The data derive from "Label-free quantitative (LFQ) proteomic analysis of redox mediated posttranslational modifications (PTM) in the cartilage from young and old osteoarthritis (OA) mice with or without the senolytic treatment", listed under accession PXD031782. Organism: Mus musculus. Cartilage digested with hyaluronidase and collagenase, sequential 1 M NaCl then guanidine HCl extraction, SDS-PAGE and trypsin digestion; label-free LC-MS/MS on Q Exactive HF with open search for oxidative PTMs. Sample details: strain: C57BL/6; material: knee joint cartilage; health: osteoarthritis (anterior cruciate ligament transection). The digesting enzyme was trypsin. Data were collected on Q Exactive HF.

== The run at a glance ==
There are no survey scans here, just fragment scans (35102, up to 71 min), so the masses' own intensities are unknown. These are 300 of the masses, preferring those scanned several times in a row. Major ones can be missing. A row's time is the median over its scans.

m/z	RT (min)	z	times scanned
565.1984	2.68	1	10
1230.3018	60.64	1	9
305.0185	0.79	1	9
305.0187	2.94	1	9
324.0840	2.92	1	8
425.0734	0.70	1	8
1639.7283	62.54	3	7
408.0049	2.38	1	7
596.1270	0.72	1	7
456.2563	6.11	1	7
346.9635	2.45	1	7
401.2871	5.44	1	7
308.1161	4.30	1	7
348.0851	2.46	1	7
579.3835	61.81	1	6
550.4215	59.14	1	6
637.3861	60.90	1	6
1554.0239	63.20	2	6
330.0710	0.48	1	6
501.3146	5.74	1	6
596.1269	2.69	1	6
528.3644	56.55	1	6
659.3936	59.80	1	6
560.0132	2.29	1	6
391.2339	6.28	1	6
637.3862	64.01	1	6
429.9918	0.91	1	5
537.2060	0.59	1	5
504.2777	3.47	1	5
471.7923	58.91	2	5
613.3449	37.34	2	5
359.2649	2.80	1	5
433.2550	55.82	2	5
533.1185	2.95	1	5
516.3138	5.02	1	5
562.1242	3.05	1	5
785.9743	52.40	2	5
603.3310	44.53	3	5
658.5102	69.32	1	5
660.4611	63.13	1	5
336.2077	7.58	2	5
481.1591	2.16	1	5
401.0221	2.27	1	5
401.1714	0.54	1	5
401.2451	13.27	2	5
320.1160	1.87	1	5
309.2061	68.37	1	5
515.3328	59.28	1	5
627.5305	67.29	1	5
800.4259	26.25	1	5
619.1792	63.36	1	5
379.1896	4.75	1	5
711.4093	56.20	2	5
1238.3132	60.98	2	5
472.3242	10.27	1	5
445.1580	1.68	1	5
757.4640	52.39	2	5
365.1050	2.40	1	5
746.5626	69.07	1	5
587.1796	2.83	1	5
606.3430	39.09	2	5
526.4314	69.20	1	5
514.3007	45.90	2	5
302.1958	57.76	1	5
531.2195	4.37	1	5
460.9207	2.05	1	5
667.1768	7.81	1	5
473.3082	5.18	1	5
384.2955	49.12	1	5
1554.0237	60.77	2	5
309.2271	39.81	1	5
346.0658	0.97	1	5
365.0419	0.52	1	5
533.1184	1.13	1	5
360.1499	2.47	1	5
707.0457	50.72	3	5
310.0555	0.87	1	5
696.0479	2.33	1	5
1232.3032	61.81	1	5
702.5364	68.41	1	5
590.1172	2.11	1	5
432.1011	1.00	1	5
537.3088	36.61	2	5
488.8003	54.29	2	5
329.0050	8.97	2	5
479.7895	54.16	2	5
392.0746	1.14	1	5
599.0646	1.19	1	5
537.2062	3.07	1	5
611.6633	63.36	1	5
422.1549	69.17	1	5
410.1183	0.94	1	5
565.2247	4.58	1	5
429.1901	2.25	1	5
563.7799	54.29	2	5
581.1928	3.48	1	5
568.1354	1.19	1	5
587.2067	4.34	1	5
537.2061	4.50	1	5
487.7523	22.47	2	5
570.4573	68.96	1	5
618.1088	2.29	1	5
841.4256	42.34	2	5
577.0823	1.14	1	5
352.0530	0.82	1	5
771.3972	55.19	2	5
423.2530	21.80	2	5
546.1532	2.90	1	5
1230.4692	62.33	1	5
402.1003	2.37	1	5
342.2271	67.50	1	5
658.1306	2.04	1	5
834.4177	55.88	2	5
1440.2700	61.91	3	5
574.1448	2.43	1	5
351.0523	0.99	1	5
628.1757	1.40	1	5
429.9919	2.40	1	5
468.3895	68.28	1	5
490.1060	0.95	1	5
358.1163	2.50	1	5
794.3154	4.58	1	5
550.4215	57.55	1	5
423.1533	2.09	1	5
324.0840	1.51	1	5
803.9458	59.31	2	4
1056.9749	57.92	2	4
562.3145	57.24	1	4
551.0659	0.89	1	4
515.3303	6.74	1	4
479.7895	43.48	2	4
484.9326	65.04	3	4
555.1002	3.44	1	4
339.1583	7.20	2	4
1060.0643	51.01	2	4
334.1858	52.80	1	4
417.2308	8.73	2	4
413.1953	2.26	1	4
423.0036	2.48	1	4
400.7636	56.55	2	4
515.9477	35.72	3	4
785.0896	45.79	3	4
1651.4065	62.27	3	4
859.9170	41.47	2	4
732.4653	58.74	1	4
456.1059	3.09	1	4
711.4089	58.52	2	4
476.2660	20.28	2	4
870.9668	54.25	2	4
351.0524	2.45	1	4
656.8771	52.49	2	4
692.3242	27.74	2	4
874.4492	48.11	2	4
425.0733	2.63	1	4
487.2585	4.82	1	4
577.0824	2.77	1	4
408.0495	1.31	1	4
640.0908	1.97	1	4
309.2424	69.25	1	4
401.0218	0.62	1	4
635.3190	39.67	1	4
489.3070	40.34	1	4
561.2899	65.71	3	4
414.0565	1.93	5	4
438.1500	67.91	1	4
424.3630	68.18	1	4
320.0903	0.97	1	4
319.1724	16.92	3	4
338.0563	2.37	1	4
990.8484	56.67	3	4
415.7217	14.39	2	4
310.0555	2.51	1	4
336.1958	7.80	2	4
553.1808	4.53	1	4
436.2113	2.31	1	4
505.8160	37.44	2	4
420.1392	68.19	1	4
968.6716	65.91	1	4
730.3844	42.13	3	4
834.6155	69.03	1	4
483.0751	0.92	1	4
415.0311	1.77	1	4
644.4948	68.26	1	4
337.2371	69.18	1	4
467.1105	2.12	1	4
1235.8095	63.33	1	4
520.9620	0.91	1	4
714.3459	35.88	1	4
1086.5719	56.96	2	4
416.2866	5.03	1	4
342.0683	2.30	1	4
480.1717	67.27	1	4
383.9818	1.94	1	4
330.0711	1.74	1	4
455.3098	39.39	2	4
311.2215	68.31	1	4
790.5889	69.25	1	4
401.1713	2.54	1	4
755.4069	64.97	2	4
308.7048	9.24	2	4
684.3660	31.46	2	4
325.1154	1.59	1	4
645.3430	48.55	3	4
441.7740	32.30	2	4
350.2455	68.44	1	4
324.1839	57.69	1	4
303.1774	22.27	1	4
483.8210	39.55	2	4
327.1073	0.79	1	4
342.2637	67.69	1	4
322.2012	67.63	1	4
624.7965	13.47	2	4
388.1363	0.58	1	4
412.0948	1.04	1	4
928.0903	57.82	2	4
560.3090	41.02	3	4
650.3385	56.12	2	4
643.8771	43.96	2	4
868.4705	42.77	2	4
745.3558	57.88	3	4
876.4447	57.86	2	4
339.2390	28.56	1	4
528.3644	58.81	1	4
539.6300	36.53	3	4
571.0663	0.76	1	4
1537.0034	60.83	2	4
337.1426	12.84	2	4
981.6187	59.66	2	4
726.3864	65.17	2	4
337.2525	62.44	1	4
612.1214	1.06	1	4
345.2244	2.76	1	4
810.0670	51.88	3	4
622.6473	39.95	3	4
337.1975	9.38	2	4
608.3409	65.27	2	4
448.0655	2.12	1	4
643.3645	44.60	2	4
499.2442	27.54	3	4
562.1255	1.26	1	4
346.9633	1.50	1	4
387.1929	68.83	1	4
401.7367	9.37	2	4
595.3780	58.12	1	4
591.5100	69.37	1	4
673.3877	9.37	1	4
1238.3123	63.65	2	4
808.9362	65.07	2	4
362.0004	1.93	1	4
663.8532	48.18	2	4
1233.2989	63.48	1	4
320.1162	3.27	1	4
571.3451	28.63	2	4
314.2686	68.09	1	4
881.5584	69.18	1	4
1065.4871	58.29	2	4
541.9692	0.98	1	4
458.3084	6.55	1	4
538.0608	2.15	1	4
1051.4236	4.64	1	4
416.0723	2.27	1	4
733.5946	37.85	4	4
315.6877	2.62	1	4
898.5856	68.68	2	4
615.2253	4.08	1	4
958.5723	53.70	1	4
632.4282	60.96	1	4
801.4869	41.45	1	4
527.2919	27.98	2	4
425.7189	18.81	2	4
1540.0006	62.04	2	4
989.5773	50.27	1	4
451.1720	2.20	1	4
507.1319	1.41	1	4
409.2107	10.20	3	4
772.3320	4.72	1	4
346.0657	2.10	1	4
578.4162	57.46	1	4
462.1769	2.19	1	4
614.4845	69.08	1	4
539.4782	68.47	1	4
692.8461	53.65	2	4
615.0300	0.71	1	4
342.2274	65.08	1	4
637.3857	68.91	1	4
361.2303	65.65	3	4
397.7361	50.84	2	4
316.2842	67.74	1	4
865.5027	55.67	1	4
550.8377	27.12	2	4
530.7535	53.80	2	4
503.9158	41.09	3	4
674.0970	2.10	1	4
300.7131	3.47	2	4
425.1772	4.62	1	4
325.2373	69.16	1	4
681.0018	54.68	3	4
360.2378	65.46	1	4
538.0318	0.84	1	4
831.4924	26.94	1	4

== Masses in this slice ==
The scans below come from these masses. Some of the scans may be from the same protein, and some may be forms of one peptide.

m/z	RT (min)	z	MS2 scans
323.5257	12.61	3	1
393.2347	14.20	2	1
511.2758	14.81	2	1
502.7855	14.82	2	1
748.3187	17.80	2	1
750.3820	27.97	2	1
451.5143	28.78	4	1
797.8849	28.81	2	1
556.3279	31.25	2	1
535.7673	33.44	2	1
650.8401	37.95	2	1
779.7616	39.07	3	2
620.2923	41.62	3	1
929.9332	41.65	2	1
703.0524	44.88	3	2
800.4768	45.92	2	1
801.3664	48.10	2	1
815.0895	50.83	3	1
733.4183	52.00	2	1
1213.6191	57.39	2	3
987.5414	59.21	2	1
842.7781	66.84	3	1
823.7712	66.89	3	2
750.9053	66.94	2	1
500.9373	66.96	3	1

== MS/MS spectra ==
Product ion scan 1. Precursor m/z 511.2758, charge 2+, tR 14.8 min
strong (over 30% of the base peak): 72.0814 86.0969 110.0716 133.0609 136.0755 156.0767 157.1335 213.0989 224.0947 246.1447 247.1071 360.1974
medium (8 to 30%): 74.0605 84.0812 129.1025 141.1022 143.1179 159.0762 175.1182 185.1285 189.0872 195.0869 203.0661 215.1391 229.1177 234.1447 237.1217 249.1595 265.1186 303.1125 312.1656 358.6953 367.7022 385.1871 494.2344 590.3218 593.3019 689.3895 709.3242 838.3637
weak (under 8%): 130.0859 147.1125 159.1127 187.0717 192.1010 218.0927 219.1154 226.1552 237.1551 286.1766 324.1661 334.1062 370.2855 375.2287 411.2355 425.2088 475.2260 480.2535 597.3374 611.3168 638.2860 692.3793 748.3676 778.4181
Marked peaks: 110.0716 = H immonium; 156.0767 = y1; 213.0989 = y2; 72.0814 = V immonium; 367.7022 = y7++; 312.1656 = y3; 593.3019 = b6-H2O; 358.6953 = y7-H2O++; 494.2344 = b5-H2O; 189.0872 = b2; 74.0605 = a1; 195.0869 = y2-H2O; 597.3374 = y6; 324.1661 = SVH internal; 692.3793 = b7-H2O; 286.1766 = SVV internal; 611.3168 = b6; 411.2355 = y4; 425.2088 = b4
Candidate: TSVHSVVVGH, 0.99

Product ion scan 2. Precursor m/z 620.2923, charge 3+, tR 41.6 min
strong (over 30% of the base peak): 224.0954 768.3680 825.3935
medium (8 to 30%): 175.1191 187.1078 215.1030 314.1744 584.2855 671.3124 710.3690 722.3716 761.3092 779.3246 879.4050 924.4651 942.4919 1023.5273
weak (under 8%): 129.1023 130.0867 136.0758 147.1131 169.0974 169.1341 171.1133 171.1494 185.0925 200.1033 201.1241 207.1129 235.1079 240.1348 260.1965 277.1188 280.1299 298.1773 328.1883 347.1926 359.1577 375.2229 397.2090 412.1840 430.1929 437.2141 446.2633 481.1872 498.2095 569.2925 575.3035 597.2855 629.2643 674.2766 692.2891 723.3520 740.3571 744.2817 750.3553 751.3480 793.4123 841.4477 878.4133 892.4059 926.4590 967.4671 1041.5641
Marked peaks: 768.3680 = y6; 175.1191 = y1; 671.3124 = y5; 761.3092 = b6-H2O; 879.4050 = y7-NH3; 779.3246 = b6; 584.2855 = y4; 280.1299 = b4-H2O++; 692.2891 = b5; 967.4671 = y8; 750.3553 = y6-H2O; 751.3480 = y6-NH3; 674.2766 = b5-H2O; 437.2141 = y3; 892.4059 = b7; 412.1840 = b3-H2O; 430.1929 = b3; 878.4133 = y7-H2O
Candidate: (cam)-EKDFDSLAQPSFFDR, 0.70 / EKD(cam)FDSLAQPSFFDR, 0.05
The doubt is over which residue is modified.

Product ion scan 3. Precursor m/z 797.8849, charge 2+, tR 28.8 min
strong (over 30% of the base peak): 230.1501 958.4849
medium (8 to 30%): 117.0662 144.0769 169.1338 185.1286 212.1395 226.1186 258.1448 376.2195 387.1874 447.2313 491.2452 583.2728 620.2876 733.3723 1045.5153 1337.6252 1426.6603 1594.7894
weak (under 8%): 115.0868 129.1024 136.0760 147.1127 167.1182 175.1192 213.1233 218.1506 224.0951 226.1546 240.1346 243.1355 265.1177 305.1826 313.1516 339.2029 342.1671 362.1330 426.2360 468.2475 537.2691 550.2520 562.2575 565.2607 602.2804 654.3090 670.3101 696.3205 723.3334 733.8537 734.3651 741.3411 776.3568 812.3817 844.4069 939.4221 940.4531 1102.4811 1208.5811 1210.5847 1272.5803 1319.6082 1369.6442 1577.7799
Marked peaks: 230.1501 = a2; 958.4849 = y9; 258.1448 = b2; 387.1874 = b3; 1045.5153 = y10; 226.1186 = PQ internal; 117.0662 = a1; 1337.6252 = y12; 583.2728 = PQLED internal; 491.2452 = y5; 376.2195 = y4; 620.2876 = y6; 733.3723 = y7; 1208.5811 = y11; 468.2475 = PQLE internal; 129.1024 = y1-H2O; 339.2029 = PQL internal; 240.1346 = b2-H2O; 1319.6082 = y12-H2O; 305.1826 = y3; 654.3090 = PQLEDA internal; 1272.5803 = b11-H2O; 147.1127 = y1; 844.4069 = y8-NH3; 136.0760 = Y immonium; 243.1355 = IE internal; 218.1506 = y2; 602.2804 = y6-H2O; 313.1516 = SPQ internal; 550.2520 = b4; 426.2360 = SPQL internal
Candidate: (cam)-SIEYSPQLEDASAK, 0.70

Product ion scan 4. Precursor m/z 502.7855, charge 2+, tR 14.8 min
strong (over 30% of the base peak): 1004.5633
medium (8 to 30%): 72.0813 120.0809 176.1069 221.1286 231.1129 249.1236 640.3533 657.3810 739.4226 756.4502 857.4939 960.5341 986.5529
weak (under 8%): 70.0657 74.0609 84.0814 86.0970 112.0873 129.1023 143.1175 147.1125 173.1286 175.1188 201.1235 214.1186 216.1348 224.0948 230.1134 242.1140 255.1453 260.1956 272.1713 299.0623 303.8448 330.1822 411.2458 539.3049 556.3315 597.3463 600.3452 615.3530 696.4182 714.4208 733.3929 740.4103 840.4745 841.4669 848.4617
Marked peaks: 1004.5633 = precursor; 120.0809 = F immonium; 640.3533 = y5-NH3; 221.1286 = a2; 857.4939 = y7; 739.4226 = y6-NH3; 657.3810 = y5; 231.1129 = b2-H2O; 756.4502 = y6; 249.1236 = b2; 72.0813 = V immonium; 272.1713 = y2; 70.0657 = P immonium; 175.1188 = y1; 539.3049 = y4-NH3; 840.4745 = y7-NH3; 173.1286 = TV-CO internal; 330.1822 = b3-H2O; 112.0873 = R-NH3 immonium; 201.1235 = TV internal; 556.3315 = y4; 230.1134 = TQ internal; 411.2458 = y3-NH3; 733.3929 = b6; 255.1453 = y2-NH3; 74.0609 = T immonium
Candidate: FTVTQRPR, 0.99

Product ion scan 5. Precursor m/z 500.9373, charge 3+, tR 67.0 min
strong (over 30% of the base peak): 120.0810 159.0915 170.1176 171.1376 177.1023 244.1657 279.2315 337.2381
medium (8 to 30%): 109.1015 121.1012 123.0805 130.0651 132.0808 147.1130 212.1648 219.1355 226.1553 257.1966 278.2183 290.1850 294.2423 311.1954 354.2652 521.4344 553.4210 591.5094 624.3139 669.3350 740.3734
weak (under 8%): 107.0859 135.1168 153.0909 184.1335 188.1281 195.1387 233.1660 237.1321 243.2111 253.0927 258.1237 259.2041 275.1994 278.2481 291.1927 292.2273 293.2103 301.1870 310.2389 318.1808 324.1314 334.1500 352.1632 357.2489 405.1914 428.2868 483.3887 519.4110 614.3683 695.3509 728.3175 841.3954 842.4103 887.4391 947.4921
Marked peaks: 244.1657 = y2; 120.0810 = F immonium; 177.1023 = a1; 159.0915 = W immonium; 669.3350 = b5; 147.1130 = y1; 740.3734 = b6; 290.1850 = a2; 226.1553 = y2-H2O; 428.2868 = y4; 887.4391 = b7; 357.2489 = y3; 614.3683 = y5; 352.1632 = VHD internal; 318.1808 = b2; 405.1914 = AFW internal; 947.4921 = y8; 324.1314 = HDA internal
Candidate: (cam)-FLVHDAFWALPK, 0.70

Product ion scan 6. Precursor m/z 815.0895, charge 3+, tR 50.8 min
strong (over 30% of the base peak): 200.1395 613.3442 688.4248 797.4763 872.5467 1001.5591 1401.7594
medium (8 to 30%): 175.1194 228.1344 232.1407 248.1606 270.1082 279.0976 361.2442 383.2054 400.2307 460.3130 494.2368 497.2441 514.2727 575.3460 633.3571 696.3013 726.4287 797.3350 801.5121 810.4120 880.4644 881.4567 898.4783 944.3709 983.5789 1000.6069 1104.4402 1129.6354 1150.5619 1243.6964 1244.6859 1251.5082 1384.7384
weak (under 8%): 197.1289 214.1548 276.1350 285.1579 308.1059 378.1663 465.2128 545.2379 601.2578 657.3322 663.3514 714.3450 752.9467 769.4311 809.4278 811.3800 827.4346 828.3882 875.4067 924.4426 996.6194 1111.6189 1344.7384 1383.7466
Marked peaks: 1001.5591 = y9; 797.4763 = y7; 613.3442 = y5; 726.4287 = y6; 881.4567 = b8-NH3; 514.2727 = y4; 400.2307 = y3; 1150.5619 = b11-NH3; 810.4120 = b7-NH3; 898.4783 = b8; 270.1082 = PGD internal; 383.2054 = y3-NH3; 880.4644 = b8-H2O; 175.1194 = y1; 497.2441 = y4-NH3; 545.2379 = PGDFQ internal; 663.3514 = b6-NH3; 214.1548 = a2; 827.4346 = b7; 276.1350 = GFA internal
Candidate: QLISTHFAPGDFQGFALVNPQR, 0.90

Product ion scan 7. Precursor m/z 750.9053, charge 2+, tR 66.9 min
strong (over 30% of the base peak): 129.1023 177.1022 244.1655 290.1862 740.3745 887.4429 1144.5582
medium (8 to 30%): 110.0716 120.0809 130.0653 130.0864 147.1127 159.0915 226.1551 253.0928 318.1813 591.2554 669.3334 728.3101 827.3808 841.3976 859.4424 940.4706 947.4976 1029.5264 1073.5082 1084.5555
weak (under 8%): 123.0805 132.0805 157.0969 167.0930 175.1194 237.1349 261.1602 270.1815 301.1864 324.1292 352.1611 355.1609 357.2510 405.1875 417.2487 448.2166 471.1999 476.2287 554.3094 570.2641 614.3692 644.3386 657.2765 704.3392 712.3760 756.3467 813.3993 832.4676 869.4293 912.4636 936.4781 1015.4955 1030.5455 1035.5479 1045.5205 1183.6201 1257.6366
Marked peaks: 244.1655 = y2; 290.1862 = a2; 887.4429 = b7; 1144.5582 = b9; 177.1022 = a1; 740.3745 = b6; 129.1023 = y1-H2O; 318.1813 = b2; 669.3334 = b5; 1084.5555 = y9; 226.1551 = y2-H2O; 147.1127 = y1; 1073.5082 = b8; 159.0915 = W immonium; 110.0716 = H immonium; 120.0809 = F immonium; 859.4424 = a7; 253.0928 = HD internal; 947.4976 = y8; 130.0864 = y1-NH3; 1045.5205 = a8; 357.2510 = y3; 417.2487 = b3; 471.1999 = HDAF internal; 324.1292 = HDA internal; 554.3094 = b4; 476.2287 = AFWA internal; 237.1349 = VH internal; 712.3760 = a6; 352.1611 = VHD internal; 1183.6201 = y10; 1257.6366 = b10; 832.4676 = y7; 614.3692 = y5; 869.4293 = b7-H2O
Candidate: (cam)-FLVHDAFWALPK, 0.70

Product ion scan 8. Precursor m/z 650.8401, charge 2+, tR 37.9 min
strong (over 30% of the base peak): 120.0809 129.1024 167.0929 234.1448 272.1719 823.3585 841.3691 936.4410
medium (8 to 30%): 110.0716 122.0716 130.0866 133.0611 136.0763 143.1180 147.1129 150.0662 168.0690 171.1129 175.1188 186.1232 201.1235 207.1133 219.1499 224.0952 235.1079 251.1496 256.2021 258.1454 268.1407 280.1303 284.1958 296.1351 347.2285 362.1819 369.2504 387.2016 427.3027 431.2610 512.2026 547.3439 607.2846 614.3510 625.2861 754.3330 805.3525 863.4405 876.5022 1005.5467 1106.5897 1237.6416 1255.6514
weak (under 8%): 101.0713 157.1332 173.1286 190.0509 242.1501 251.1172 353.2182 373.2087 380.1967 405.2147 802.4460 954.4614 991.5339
Marked peaks: 167.0929 = a1; 823.3585 = b7-H2O; 234.1448 = y2; 129.1024 = y1-H2O; 841.3691 = b7; 936.4410 = b8-H2O; 147.1129 = y1; 754.3330 = b6; 130.0866 = y1-NH3; 296.1351 = b2; 347.2285 = y3; 201.1235 = SL internal; 110.0716 = H immonium; 1106.5897 = y10; 607.2846 = b5-H2O; 1005.5467 = y9; 547.3439 = y5; 268.1407 = a2; 876.5022 = y8; 625.2861 = b5; 173.1286 = SL-CO internal; 954.4614 = b8
Candidate: (cam)-HTESLESLLSK, 0.60 / H(cam)TESLESLLSK, 0.30
The doubt is over which residue is modified.

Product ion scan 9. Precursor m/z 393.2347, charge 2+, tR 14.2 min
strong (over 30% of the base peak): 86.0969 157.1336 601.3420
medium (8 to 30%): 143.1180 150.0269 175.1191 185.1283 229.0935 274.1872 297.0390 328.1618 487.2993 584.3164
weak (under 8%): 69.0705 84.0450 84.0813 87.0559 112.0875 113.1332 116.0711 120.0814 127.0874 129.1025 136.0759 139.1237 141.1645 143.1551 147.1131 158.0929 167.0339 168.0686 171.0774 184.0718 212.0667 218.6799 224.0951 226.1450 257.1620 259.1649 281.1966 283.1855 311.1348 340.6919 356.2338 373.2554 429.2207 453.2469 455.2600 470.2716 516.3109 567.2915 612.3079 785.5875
Marked peaks: 157.1336 = a2; 86.0969 = L/I immonium; 601.3420 = y5; 175.1191 = y1; 487.2993 = y4; 229.0935 = NN internal; 185.1283 = b2; 328.1618 = NNV internal; 274.1872 = y2; 584.3164 = y5-NH3; 373.2554 = y3; 87.0559 = N immonium; 470.2716 = y4-NH3; 257.1620 = y2-NH3; 158.0929 = y1-NH3; 112.0875 = R-NH3 immonium
Candidate: AINNVVR, 0.99

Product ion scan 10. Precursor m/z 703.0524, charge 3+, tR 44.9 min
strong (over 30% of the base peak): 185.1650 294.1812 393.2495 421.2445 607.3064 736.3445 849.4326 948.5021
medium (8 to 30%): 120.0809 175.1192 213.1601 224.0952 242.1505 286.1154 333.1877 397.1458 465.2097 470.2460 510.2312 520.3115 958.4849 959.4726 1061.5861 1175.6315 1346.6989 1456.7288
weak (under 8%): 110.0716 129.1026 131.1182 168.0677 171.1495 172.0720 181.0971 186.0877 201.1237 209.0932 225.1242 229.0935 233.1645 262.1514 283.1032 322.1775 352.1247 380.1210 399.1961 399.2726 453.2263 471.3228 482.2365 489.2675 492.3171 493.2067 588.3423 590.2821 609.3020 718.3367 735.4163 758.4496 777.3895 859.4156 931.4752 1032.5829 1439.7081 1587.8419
Marked peaks: 948.5021 = y8; 393.2495 = a4; 849.4326 = y7; 185.1650 = LV-CO internal; 421.2445 = b4; 607.3064 = y5; 294.1812 = a3; 736.3445 = y6; 470.2460 = y4; 1346.6989 = y12; 1061.5861 = y9; 333.1877 = y3; 1456.7288 = y13-H2O; 213.1601 = LV internal; 175.1192 = y1; 1175.6315 = y10; 520.3115 = b5; 242.1505 = LQ internal; 286.1154 = GNN internal; 181.0971 = a2; 262.1514 = y2; 1587.8419 = y14; 931.4752 = y8-NH3; 209.0932 = b2; 322.1775 = b3; 399.1961 = GNNI internal; 172.0720 = GN internal; 492.3171 = a5; 718.3367 = y6-H2O; 110.0716 = H immonium; 453.2263 = y4-NH3; 186.0877 = QG internal; 590.2821 = y5-NH3; 229.0935 = NN internal
Candidate: (pyro)-QPLVVLQGNNIVLEHHASR, 0.99

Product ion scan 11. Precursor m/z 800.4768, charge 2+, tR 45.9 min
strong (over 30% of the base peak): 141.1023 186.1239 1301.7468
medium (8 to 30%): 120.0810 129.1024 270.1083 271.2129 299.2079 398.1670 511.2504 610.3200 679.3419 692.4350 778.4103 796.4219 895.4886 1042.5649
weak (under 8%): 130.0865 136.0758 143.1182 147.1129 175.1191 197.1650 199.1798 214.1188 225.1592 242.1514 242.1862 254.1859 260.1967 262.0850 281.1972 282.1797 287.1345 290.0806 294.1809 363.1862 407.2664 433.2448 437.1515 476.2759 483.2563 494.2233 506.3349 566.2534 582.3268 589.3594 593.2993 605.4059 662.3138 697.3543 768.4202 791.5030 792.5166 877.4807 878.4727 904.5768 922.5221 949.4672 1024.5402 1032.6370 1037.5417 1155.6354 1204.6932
Marked peaks: 186.1239 = b1; 1301.7468 = y12; 610.3200 = PGDQIV internal; 511.2504 = PGDQI internal; 398.1670 = PGDQ internal; 679.3419 = b6-NH3; 129.1024 = y1-H2O; 299.2079 = b2; 692.4350 = y6; 271.2129 = a2; 120.0810 = F immonium; 270.1083 = PGD internal; 791.5030 = y7; 407.2664 = y3; 281.1972 = b2-H2O; 282.1797 = b2-NH3; 147.1129 = y1; 506.3349 = y4; 242.1862 = y2-H2O; 260.1967 = y2; 130.0865 = y1-NH3; 1032.6370 = y9; 1204.6932 = y11; 605.4059 = y5; 242.1514 = QI internal; 433.2448 = SVVF internal
Candidate: (cam)-KIPGDQIVSVVFIK, 0.90

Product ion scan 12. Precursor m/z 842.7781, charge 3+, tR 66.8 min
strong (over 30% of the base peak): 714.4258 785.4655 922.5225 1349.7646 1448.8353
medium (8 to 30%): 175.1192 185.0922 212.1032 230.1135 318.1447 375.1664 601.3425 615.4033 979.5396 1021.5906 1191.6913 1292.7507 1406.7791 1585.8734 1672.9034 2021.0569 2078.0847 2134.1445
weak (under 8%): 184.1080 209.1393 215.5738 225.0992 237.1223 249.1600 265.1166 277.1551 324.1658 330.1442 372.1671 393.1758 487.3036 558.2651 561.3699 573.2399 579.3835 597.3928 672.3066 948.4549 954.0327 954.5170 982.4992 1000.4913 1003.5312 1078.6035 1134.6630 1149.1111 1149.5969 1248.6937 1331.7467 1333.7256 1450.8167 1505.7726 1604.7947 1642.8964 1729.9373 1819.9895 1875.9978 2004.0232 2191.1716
Relative to scan 9, this peptide measures about 1740.86 Da heavier. Recurring here: that scan's y1, y4 and y5.
Marked peaks: 1349.7646 = y13; 922.5225 = y8; 785.4655 = y7; 1448.8353 = y14; 714.4258 = y6; 1021.5906 = y9; 1191.6913 = y11; 212.1032 = b2-H2O; 375.1664 = b3-H2O; 1585.8734 = y15; 2021.0569 = y19; 601.3425 = y5; 1672.9034 = y16; 1292.7507 = y12; 2134.1445 = y20; 230.1135 = b2; 175.1192 = y1; 2004.0232 = y19-NH3; 1149.1111 = y21++; 249.1600 = YL-CO internal; 1331.7467 = y13-H2O; 954.0327 = y18++; 393.1758 = b3; 237.1223 = TY-CO internal; 265.1166 = TY internal; 1134.6630 = y10; 225.0992 = SH internal; 1819.9895 = y17; 324.1658 = SHV internal; 372.1671 = FSH internal; 487.3036 = y4; 1604.7947 = b15; 277.1551 = YL internal
Candidate: (cam)-ATYLNSFSHVGTGIVHAINNVVR, 0.70

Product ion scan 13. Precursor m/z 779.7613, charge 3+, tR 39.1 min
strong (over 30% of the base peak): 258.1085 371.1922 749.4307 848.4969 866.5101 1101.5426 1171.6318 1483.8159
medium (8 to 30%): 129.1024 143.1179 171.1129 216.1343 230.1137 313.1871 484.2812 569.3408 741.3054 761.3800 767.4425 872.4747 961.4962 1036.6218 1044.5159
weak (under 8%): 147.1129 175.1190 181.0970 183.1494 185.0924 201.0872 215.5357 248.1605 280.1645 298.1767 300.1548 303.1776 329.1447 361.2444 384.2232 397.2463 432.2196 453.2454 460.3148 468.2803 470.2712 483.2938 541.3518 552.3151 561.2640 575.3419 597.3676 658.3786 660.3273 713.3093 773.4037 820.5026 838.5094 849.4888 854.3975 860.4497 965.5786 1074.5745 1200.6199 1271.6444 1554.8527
Marked peaks: 1171.6318 = y10; 258.1085 = b2; 371.1922 = b3; 1483.8159 = y13; 230.1137 = a2; 313.1871 = PSK internal; 961.4962 = y8; 761.3800 = y6; 484.2812 = b4; 860.4497 = y7; 303.1776 = y2; 1554.8527 = y14; 384.2232 = APSK internal; 1074.5745 = y9; 660.3273 = y5; 175.1190 = y1; 561.2640 = y4; 300.1548 = VAE internal; 432.2196 = y3
Candidate: (cam)-AELLVAEAPSKPITVTVEEQR, 0.75

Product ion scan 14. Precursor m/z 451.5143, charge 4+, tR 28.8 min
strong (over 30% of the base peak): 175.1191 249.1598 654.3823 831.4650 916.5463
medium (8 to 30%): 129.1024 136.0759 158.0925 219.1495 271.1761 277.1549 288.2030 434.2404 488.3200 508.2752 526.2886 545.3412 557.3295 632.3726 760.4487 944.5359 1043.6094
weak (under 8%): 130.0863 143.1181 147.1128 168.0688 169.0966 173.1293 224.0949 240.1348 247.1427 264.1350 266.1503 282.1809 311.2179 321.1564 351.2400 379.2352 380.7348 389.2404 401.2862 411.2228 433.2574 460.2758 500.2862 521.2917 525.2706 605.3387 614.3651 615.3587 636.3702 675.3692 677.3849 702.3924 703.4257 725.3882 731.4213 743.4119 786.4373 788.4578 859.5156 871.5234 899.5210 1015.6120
Marked peaks: 175.1191 = y1; 831.4650 = b8; 916.5463 = a9; 944.5359 = b9; 632.3726 = y6; 129.1024 = a1; 271.1761 = y2-NH3; 288.2030 = y2; 158.0925 = y1-NH3; 545.3412 = y5; 488.3200 = y4; 1043.6094 = b10; 401.2862 = y3; 743.4119 = y7-NH3; 1015.6120 = a10; 614.3651 = y6-H2O; 677.3849 = b6
Candidate: (cam)-VGGHLRPGIVQSGSIIR, 0.70

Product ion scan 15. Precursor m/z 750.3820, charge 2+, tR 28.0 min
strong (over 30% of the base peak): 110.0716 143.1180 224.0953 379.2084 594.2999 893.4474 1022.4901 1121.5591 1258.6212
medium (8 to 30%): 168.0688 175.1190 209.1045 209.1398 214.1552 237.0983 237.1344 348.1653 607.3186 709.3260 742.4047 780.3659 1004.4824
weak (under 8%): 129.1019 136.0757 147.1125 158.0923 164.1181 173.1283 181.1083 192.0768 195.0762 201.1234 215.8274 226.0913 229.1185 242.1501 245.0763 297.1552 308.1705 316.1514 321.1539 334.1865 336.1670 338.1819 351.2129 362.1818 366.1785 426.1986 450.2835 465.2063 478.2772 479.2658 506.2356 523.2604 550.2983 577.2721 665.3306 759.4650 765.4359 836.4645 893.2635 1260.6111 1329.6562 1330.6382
Marked peaks: 1022.4901 = y9; 1121.5591 = y10; 594.2999 = y5; 110.0716 = H immonium; 1258.6212 = y11; 143.1180 = a1; 893.4474 = y8; 379.2084 = b3; 209.1398 = HV-CO internal; 780.3659 = y7; 214.1552 = a2; 237.1344 = HV internal; 209.1045 = AH internal; 709.3260 = y6; 175.1190 = y1; 1004.4824 = y9-H2O; 348.1653 = HVE-H2O internal; 607.3186 = b5; 478.2772 = b4; 1329.6562 = y12; 523.2604 = y4; 136.0757 = Y immonium; 366.1785 = HVE internal; 308.1705 = AHV internal; 242.1501 = b2; 351.2129 = a3; 321.1539 = y2-NH3; 181.1083 = AH-CO internal; 338.1819 = y2; 201.1234 = VE-CO internal; 229.1185 = VE internal; 665.3306 = y12++; 158.0923 = y1-NH3; 506.2356 = y4-NH3; 577.2721 = y5-NH3; 450.2835 = a4
Candidate: (cam)-IAHVELADAGQYR, 0.85

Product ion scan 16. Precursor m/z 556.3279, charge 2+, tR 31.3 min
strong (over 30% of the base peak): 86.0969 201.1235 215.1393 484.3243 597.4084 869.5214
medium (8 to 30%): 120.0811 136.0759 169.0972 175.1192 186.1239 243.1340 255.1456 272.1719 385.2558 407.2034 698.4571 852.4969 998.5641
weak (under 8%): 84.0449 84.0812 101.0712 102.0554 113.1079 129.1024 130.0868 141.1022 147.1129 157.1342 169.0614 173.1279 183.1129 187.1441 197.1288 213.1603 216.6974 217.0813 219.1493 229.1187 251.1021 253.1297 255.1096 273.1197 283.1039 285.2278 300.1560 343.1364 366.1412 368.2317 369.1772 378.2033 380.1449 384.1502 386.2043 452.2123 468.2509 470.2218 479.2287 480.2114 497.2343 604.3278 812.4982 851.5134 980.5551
Marked peaks: 86.0969 = L/I immonium; 869.5214 = y8; 215.1393 = a2; 484.3243 = y4; 597.4084 = y5; 272.1719 = y2; 998.5641 = y9; 243.1340 = b2; 385.2558 = y3; 698.4571 = y6; 255.1456 = y2-NH3; 175.1192 = y1; 852.4969 = y8-NH3; 812.4982 = y7; 980.5551 = y9-H2O; 102.0554 = E immonium; 273.1197 = GNT internal; 851.5134 = y8-H2O; 84.0449 = E-H2O immonium; 300.1560 = b3; 386.2043 = GNTL internal; 497.2343 = b5-H2O; 255.1096 = GNT-H2O internal; 213.1603 = LV internal; 368.2317 = y3-NH3
Candidate: IEGNTLVIPR, 0.99

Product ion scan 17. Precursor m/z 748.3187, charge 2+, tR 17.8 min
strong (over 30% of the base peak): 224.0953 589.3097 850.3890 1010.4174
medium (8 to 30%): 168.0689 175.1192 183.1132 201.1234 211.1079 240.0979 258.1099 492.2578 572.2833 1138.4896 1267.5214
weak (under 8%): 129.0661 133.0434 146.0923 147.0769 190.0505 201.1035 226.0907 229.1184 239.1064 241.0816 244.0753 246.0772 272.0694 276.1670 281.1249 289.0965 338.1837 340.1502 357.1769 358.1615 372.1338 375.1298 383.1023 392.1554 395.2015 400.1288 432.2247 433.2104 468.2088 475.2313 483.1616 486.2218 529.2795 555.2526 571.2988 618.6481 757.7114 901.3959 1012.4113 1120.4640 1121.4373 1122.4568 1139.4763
Marked peaks: 589.3097 = y5; 1010.4174 = y8; 850.3890 = y7; 201.1234 = a2; 572.2833 = y5-NH3; 492.2578 = y4; 240.0979 = EQ-H2O internal; 211.1079 = b2-H2O; 175.1192 = y1; 1267.5214 = y10; 258.1099 = EQ internal; 340.1502 = b3-H2O; 229.1184 = b2; 133.0434 = C(cam) immonium; 1120.4640 = y9-H2O; 395.2015 = y3; 468.2088 = b4-H2O; 357.1769 = VEQ internal; 475.2313 = y4-NH3; 358.1615 = b3; 486.2218 = b4; 289.0965 = QC(cam) internal; 338.1837 = y2
Candidate: EVEQC(cam)TC(cam)PPGYR, 0.99

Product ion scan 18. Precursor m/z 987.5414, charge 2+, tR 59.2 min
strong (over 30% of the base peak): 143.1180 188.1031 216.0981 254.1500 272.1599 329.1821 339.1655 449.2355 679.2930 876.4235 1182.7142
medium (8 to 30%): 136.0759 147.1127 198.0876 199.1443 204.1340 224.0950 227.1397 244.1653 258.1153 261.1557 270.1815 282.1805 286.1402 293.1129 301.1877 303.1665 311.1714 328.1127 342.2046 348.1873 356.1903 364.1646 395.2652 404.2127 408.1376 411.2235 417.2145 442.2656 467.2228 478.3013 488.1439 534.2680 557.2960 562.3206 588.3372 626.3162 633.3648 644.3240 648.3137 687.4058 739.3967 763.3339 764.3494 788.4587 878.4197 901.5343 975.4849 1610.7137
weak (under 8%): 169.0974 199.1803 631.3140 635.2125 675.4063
Marked peaks: 1182.7142 = y11; 143.1180 = a1; 679.2930 = b5; 254.1500 = b2-H2O; 272.1599 = b2; 442.2656 = y8-H2O++; 244.1653 = a2; 788.4587 = y7; 408.1376 = YED internal; 557.2960 = y5-NH3; 417.2145 = b3-H2O; 136.0759 = Y immonium; 687.4058 = y6; 901.5343 = y8; 282.1805 = LPA internal; 395.2652 = LPAI internal; 147.1127 = y1
Candidate: (cam)-ITYEDLPAIITIQDAIK, 0.40

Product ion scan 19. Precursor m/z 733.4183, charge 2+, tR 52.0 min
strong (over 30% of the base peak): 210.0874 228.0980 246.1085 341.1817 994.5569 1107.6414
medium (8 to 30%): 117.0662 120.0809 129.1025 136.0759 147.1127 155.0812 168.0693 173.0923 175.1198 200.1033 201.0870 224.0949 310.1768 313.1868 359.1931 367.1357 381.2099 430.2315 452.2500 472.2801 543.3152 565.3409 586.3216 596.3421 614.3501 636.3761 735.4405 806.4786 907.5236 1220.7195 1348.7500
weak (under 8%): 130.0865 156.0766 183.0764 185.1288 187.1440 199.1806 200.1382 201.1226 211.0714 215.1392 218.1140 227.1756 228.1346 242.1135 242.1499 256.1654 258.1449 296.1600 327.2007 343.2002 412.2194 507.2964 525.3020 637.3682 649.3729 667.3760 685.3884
Marked peaks: 228.0980 = b2-H2O; 341.1817 = b3-H2O; 994.5569 = y10; 1107.6414 = y11; 246.1085 = b2; 359.1931 = b3; 452.2500 = y4; 636.3761 = y6; 806.4786 = y8; 310.1768 = y2; 735.4405 = y7; 1220.7195 = y12; 565.3409 = y5; 381.2099 = y3; 472.2801 = b4; 907.5236 = y9; 136.0759 = Y immonium; 155.0812 = TA-H2O internal; 147.1127 = y1; 173.0923 = TA internal; 129.1025 = y1-H2O; 117.0662 = a1; 218.1140 = a2; 327.2007 = ALAA internal; 130.0865 = y1-NH3; 256.1654 = ALA internal; 199.1806 = LI-CO internal; 187.1440 = TL-CO internal; 215.1392 = TL internal; 242.1499 = AVA internal; 201.1226 = IS internal; 185.1288 = AL internal; 227.1756 = LI internal; 343.2002 = TAVA internal
Candidate: (cam)-STLISTAVALAAYK, 0.70

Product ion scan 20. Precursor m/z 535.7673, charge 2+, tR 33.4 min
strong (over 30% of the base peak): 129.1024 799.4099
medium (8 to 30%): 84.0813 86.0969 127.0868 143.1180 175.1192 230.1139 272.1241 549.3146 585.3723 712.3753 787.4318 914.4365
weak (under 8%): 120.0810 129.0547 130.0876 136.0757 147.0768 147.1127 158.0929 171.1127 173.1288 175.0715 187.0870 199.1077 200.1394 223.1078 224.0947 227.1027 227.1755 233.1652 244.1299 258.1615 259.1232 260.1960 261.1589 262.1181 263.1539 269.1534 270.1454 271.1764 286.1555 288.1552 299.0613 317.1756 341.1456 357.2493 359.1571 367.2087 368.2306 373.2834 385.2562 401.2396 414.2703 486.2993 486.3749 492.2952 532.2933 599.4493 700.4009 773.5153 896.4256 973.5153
Marked peaks: 129.1024 = a1; 799.4099 = y7; 549.3146 = y5; 914.4365 = y8; 86.0969 = L/I immonium; 175.1192 = y1; 272.1241 = b2; 712.3753 = y6; 120.0810 = F immonium; 244.1299 = a2; 136.0757 = Y immonium; 271.1764 = y2-NH3; 341.1456 = b3-H2O; 492.2952 = y4; 233.1652 = FL-CO internal; 532.2933 = y5-NH3; 262.1181 = GGF internal; 158.0929 = y1-NH3; 359.1571 = b3; 261.1589 = FL internal
Candidate: (cam)-VDSYGGFLR, 0.85

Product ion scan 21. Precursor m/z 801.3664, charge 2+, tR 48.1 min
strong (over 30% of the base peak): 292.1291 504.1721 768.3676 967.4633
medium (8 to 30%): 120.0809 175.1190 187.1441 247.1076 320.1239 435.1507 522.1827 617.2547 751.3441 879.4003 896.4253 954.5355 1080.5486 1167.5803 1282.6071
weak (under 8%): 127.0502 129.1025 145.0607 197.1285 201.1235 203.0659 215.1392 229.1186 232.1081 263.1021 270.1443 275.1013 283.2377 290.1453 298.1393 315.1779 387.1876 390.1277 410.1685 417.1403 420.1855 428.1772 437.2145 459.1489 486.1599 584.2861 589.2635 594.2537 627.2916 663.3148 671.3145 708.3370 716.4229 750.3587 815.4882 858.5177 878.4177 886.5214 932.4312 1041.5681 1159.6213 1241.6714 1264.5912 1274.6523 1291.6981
Marked peaks: 768.3676 = y6; 292.1291 = a2; 967.4633 = y8; 504.1721 = b4-H2O; 320.1239 = b2; 175.1190 = y1; 1167.5803 = y10; 1282.6071 = y11; 435.1507 = b3; 120.0809 = F immonium; 896.4253 = y7; 879.4003 = y7-NH3; 522.1827 = b4; 1080.5486 = y9; 751.3441 = y6-NH3; 617.2547 = b5-H2O; 145.0607 = a1; 878.4177 = y7-H2O; 671.3145 = y5; 594.2537 = PSFFD internal; 437.2145 = y3; 750.3587 = y6-H2O; 417.1403 = b3-H2O; 584.2861 = y4; 201.1235 = SL internal; 410.1685 = FFD internal; 1264.5912 = y11-H2O; 290.1453 = y2; 420.1855 = y3-NH3; 203.0659 = DS internal; 387.1876 = DSLA internal; 263.1021 = FD internal
Candidate: (cam)-DFDSLAQPSFFDR, 0.70

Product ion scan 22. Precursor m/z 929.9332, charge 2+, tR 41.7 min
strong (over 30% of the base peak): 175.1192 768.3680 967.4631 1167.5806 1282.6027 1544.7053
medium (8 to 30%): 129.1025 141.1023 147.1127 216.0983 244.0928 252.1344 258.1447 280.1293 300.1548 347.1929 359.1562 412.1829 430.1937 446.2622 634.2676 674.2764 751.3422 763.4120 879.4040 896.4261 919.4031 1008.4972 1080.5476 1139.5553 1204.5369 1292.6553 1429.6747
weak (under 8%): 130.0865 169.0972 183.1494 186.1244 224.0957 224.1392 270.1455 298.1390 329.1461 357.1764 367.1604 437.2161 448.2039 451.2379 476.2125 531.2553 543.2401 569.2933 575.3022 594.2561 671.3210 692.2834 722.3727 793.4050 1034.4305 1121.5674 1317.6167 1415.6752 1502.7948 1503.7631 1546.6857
Marked peaks: 768.3680 = y6; 1167.5806 = y10; 967.4631 = y8; 1544.7053 = y13; 1282.6027 = y11; 175.1192 = y1; 1429.6747 = y12; 1080.5476 = y9; 896.4261 = y7; 412.1829 = b3-H2O; 430.1937 = b3; 879.4040 = y7-NH3; 674.2764 = b5-H2O; 751.3422 = y6-NH3; 298.1390 = b2-NH3; 437.2161 = y3; 671.3210 = y5; 594.2561 = PSFFD internal; 692.2834 = b5
Candidate: (cam)-EKDFDSLAQPSFFDR, 0.75

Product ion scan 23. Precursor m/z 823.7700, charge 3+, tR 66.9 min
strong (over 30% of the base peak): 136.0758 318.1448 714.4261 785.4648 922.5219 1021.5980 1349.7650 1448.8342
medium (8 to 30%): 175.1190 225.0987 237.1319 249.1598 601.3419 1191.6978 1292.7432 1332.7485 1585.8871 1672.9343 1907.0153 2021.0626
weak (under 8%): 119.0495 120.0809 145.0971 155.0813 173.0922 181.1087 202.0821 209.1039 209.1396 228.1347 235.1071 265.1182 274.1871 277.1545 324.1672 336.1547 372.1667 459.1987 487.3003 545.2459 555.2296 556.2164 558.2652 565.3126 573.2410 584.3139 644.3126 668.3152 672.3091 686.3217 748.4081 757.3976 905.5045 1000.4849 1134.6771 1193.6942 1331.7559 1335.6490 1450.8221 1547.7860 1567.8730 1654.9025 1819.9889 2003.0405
Against scan 9, this peptide measures about 1683.83 Da heavier. Recurring here: scan 9's y1, y2, y4 and y5.
Marked peaks: 1349.7650 = y13; 922.5219 = y8; 136.0758 = Y immonium; 785.4648 = y7; 318.1448 = b3-H2O; 714.4261 = y6; 1021.5980 = y9; 1448.8342 = y14; 1585.8871 = y15; 1191.6978 = y11; 601.3419 = y5; 175.1190 = y1; 1672.9343 = y16; 1292.7432 = y12; 249.1598 = YL-CO internal; 225.0987 = SH internal; 2021.0626 = y19; 1332.7485 = y13-NH3; 1907.0153 = y18; 209.1039 = HA internal; 336.1547 = b3; 2003.0405 = y19-H2O; 1134.6771 = y10; 173.0922 = b2; 145.0971 = a2; 324.1672 = SHV internal; 120.0809 = F immonium; 277.1545 = YL internal; 487.3003 = y4; 372.1667 = FSH internal; 459.1987 = SFSH internal; 265.1182 = TY internal; 1335.6490 = b13; 155.0813 = b2-H2O; 584.3139 = y5-NH3; 228.1347 = LN internal; 1819.9889 = y17; 1567.8730 = y15-H2O; 905.5045 = y8-NH3; 1547.7860 = b15; 274.1871 = y2; 1331.7559 = y13-H2O; 1654.9025 = y16-H2O; 202.0821 = NS internal; 668.3152 = b13++; 181.1087 = HA-CO internal; 235.1071 = SF internal
Candidate: ATYLNSFSHVGTGIVHAINNVVR, 0.99

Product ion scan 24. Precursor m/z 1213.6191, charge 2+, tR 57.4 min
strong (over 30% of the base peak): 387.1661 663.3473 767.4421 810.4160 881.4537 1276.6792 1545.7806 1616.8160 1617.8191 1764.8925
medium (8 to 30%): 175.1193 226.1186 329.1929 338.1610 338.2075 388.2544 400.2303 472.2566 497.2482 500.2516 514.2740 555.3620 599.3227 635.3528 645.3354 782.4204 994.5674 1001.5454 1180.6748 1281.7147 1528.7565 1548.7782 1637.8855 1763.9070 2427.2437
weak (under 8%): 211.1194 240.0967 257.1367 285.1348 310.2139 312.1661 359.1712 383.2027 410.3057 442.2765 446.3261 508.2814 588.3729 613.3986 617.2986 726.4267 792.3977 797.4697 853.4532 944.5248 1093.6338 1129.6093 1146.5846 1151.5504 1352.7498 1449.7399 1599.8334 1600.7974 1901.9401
Compared with scan 6, this peptide measures about 17.02 Da lighter. The peaks in common include that scan's y1, y3, y4, y6, y7 and y9. Shifted by that mass: scan 6's b7 to 810.4160, b8 to 881.4537.
Marked peaks: 1545.7806 = y14; 1617.8191 = y15 iso1; 663.3473 = b6; 1276.6792 = y11; 1616.8160 = y15; 810.4160 = b7; 881.4537 = b8; 635.3528 = a6; 782.4204 = a7; 645.3354 = b6-H2O; 400.2303 = y3; 1001.5454 = y9; 514.2740 = y4; 338.2075 = b3; 1528.7565 = y14-NH3; 175.1193 = y1; 497.2482 = y4-NH3; 226.1186 = PQ internal; 285.1348 = HF internal; 1129.6093 = y10; 726.4267 = y6; 383.2027 = y3-NH3; 797.4697 = y7; 853.4532 = a8; 508.2814 = b5-H2O; 792.3977 = b7-H2O; 944.5248 = y8; 310.2139 = a3
Candidate: (pyro)-QLISTHFAPGDFQGFALVNPQR, 0.99

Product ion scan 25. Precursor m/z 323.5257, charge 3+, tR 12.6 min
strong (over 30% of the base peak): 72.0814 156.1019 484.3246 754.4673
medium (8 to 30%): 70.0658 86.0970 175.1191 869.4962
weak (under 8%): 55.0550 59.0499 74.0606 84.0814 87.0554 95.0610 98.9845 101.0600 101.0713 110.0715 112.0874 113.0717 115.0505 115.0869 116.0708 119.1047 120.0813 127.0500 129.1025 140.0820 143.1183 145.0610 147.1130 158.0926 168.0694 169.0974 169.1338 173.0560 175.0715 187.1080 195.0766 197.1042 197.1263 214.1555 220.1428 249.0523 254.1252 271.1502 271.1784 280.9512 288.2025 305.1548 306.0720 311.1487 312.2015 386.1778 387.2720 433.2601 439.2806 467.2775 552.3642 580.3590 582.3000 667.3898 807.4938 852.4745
Marked peaks: 72.0814 = V immonium; 754.4673 = y7; 484.3246 = y4; 175.1191 = y1; 86.0970 = L/I immonium; 869.4962 = y8; 70.0658 = P immonium; 158.0926 = y1-NH3; 112.0874 = R-NH3 immonium; 271.1502 = GGR internal; 115.0505 = GG internal; 288.2025 = y2; 312.2015 = y5-NH3++; 187.1080 = a2; 386.1778 = DGGR internal; 582.3000 = b6; 173.0560 = DG internal; 271.1784 = y2-NH3; 87.0554 = GG-CO internal; 387.2720 = y3; 145.0610 = DG-CO internal; 852.4745 = y8-NH3
Candidate: VDGGRPVLR, 0.99

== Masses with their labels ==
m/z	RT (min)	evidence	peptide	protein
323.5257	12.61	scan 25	VDGGRPVLR	Hspg2
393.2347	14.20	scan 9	AINNVVR	Col6a2
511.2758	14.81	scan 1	TSVHSVVVGH	Hspg2
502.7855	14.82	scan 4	FTVTQRPR	a variant or close relative of Hspg2
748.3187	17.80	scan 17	EVEQC(cam)TC(cam)PPGYR	Hspg2
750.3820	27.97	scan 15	(cam)-IAHVELADAGQYR	Hspg2
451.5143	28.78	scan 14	(cam)-VGGHLRPGIVQSGSIIR (uncertain)	a variant or close relative of Hspg2, if the peptide is right
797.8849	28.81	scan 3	(cam)-SIEYSPQLEDASAK (uncertain)	Hspg2, if the peptide is right
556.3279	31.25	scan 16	IEGNTLVIPR	Hspg2
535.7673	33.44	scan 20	(cam)-VDSYGGFLR	Hspg2
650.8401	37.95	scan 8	(cam)-HTESLESLLSK (site uncertain)	Ckap4
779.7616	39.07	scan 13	(cam)-AELLVAEAPSKPITVTVEEQR (uncertain)	a variant or close relative of Hspg2, if the peptide is right
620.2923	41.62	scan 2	(cam)-EKDFDSLAQPSFFDR (uncertain)	Col6a2, if the peptide is right
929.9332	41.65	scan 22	(cam)-EKDFDSLAQPSFFDR (uncertain)	Col6a2, if the peptide is right
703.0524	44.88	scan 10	(pyro)-QPLVVLQGNNIVLEHHASR	Hspg2
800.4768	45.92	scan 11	(cam)-KIPGDQIVSVVFIK	Hspg2
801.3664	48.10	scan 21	(cam)-DFDSLAQPSFFDR (uncertain)	Col6a2, if the peptide is right
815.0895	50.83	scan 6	QLISTHFAPGDFQGFALVNPQR	Hspg2
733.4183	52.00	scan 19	(cam)-STLISTAVALAAYK (uncertain)	Xdh, if the peptide is right
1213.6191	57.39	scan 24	(pyro)-QLISTHFAPGDFQGFALVNPQR	Hspg2
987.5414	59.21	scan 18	(cam)-ITYEDLPAIITIQDAIK (only a guess)	Xdh, if the peptide is right
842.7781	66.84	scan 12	(cam)-ATYLNSFSHVGTGIVHAINNVVR (uncertain)	Col6a2, if the peptide is right
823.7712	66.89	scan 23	ATYLNSFSHVGTGIVHAINNVVR	Col6a2
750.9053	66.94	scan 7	(cam)-FLVHDAFWALPK (uncertain)	Hspg2, if the peptide is right
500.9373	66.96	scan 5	(cam)-FLVHDAFWALPK (uncertain)	Hspg2, if the peptide is right

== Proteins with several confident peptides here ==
- Scans 1, 4, 6, 10, 11, 15, 16, 17, 20, 24 and 25: 10 peptides of Basement membrane-specific heparan sulfate proteoglycan core protein (Hspg2, Q05793) or of its close relatives. Scans 3, 5, 7, 13 and 14 may belong here too.
- Scans 9 and 23: 2 peptides of Collagen alpha-2(VI) chain (Col6a2, Q02788). These scans cover residues 923-945 of its 1034 residues. Scans 2, 12, 21 and 22 may belong here too.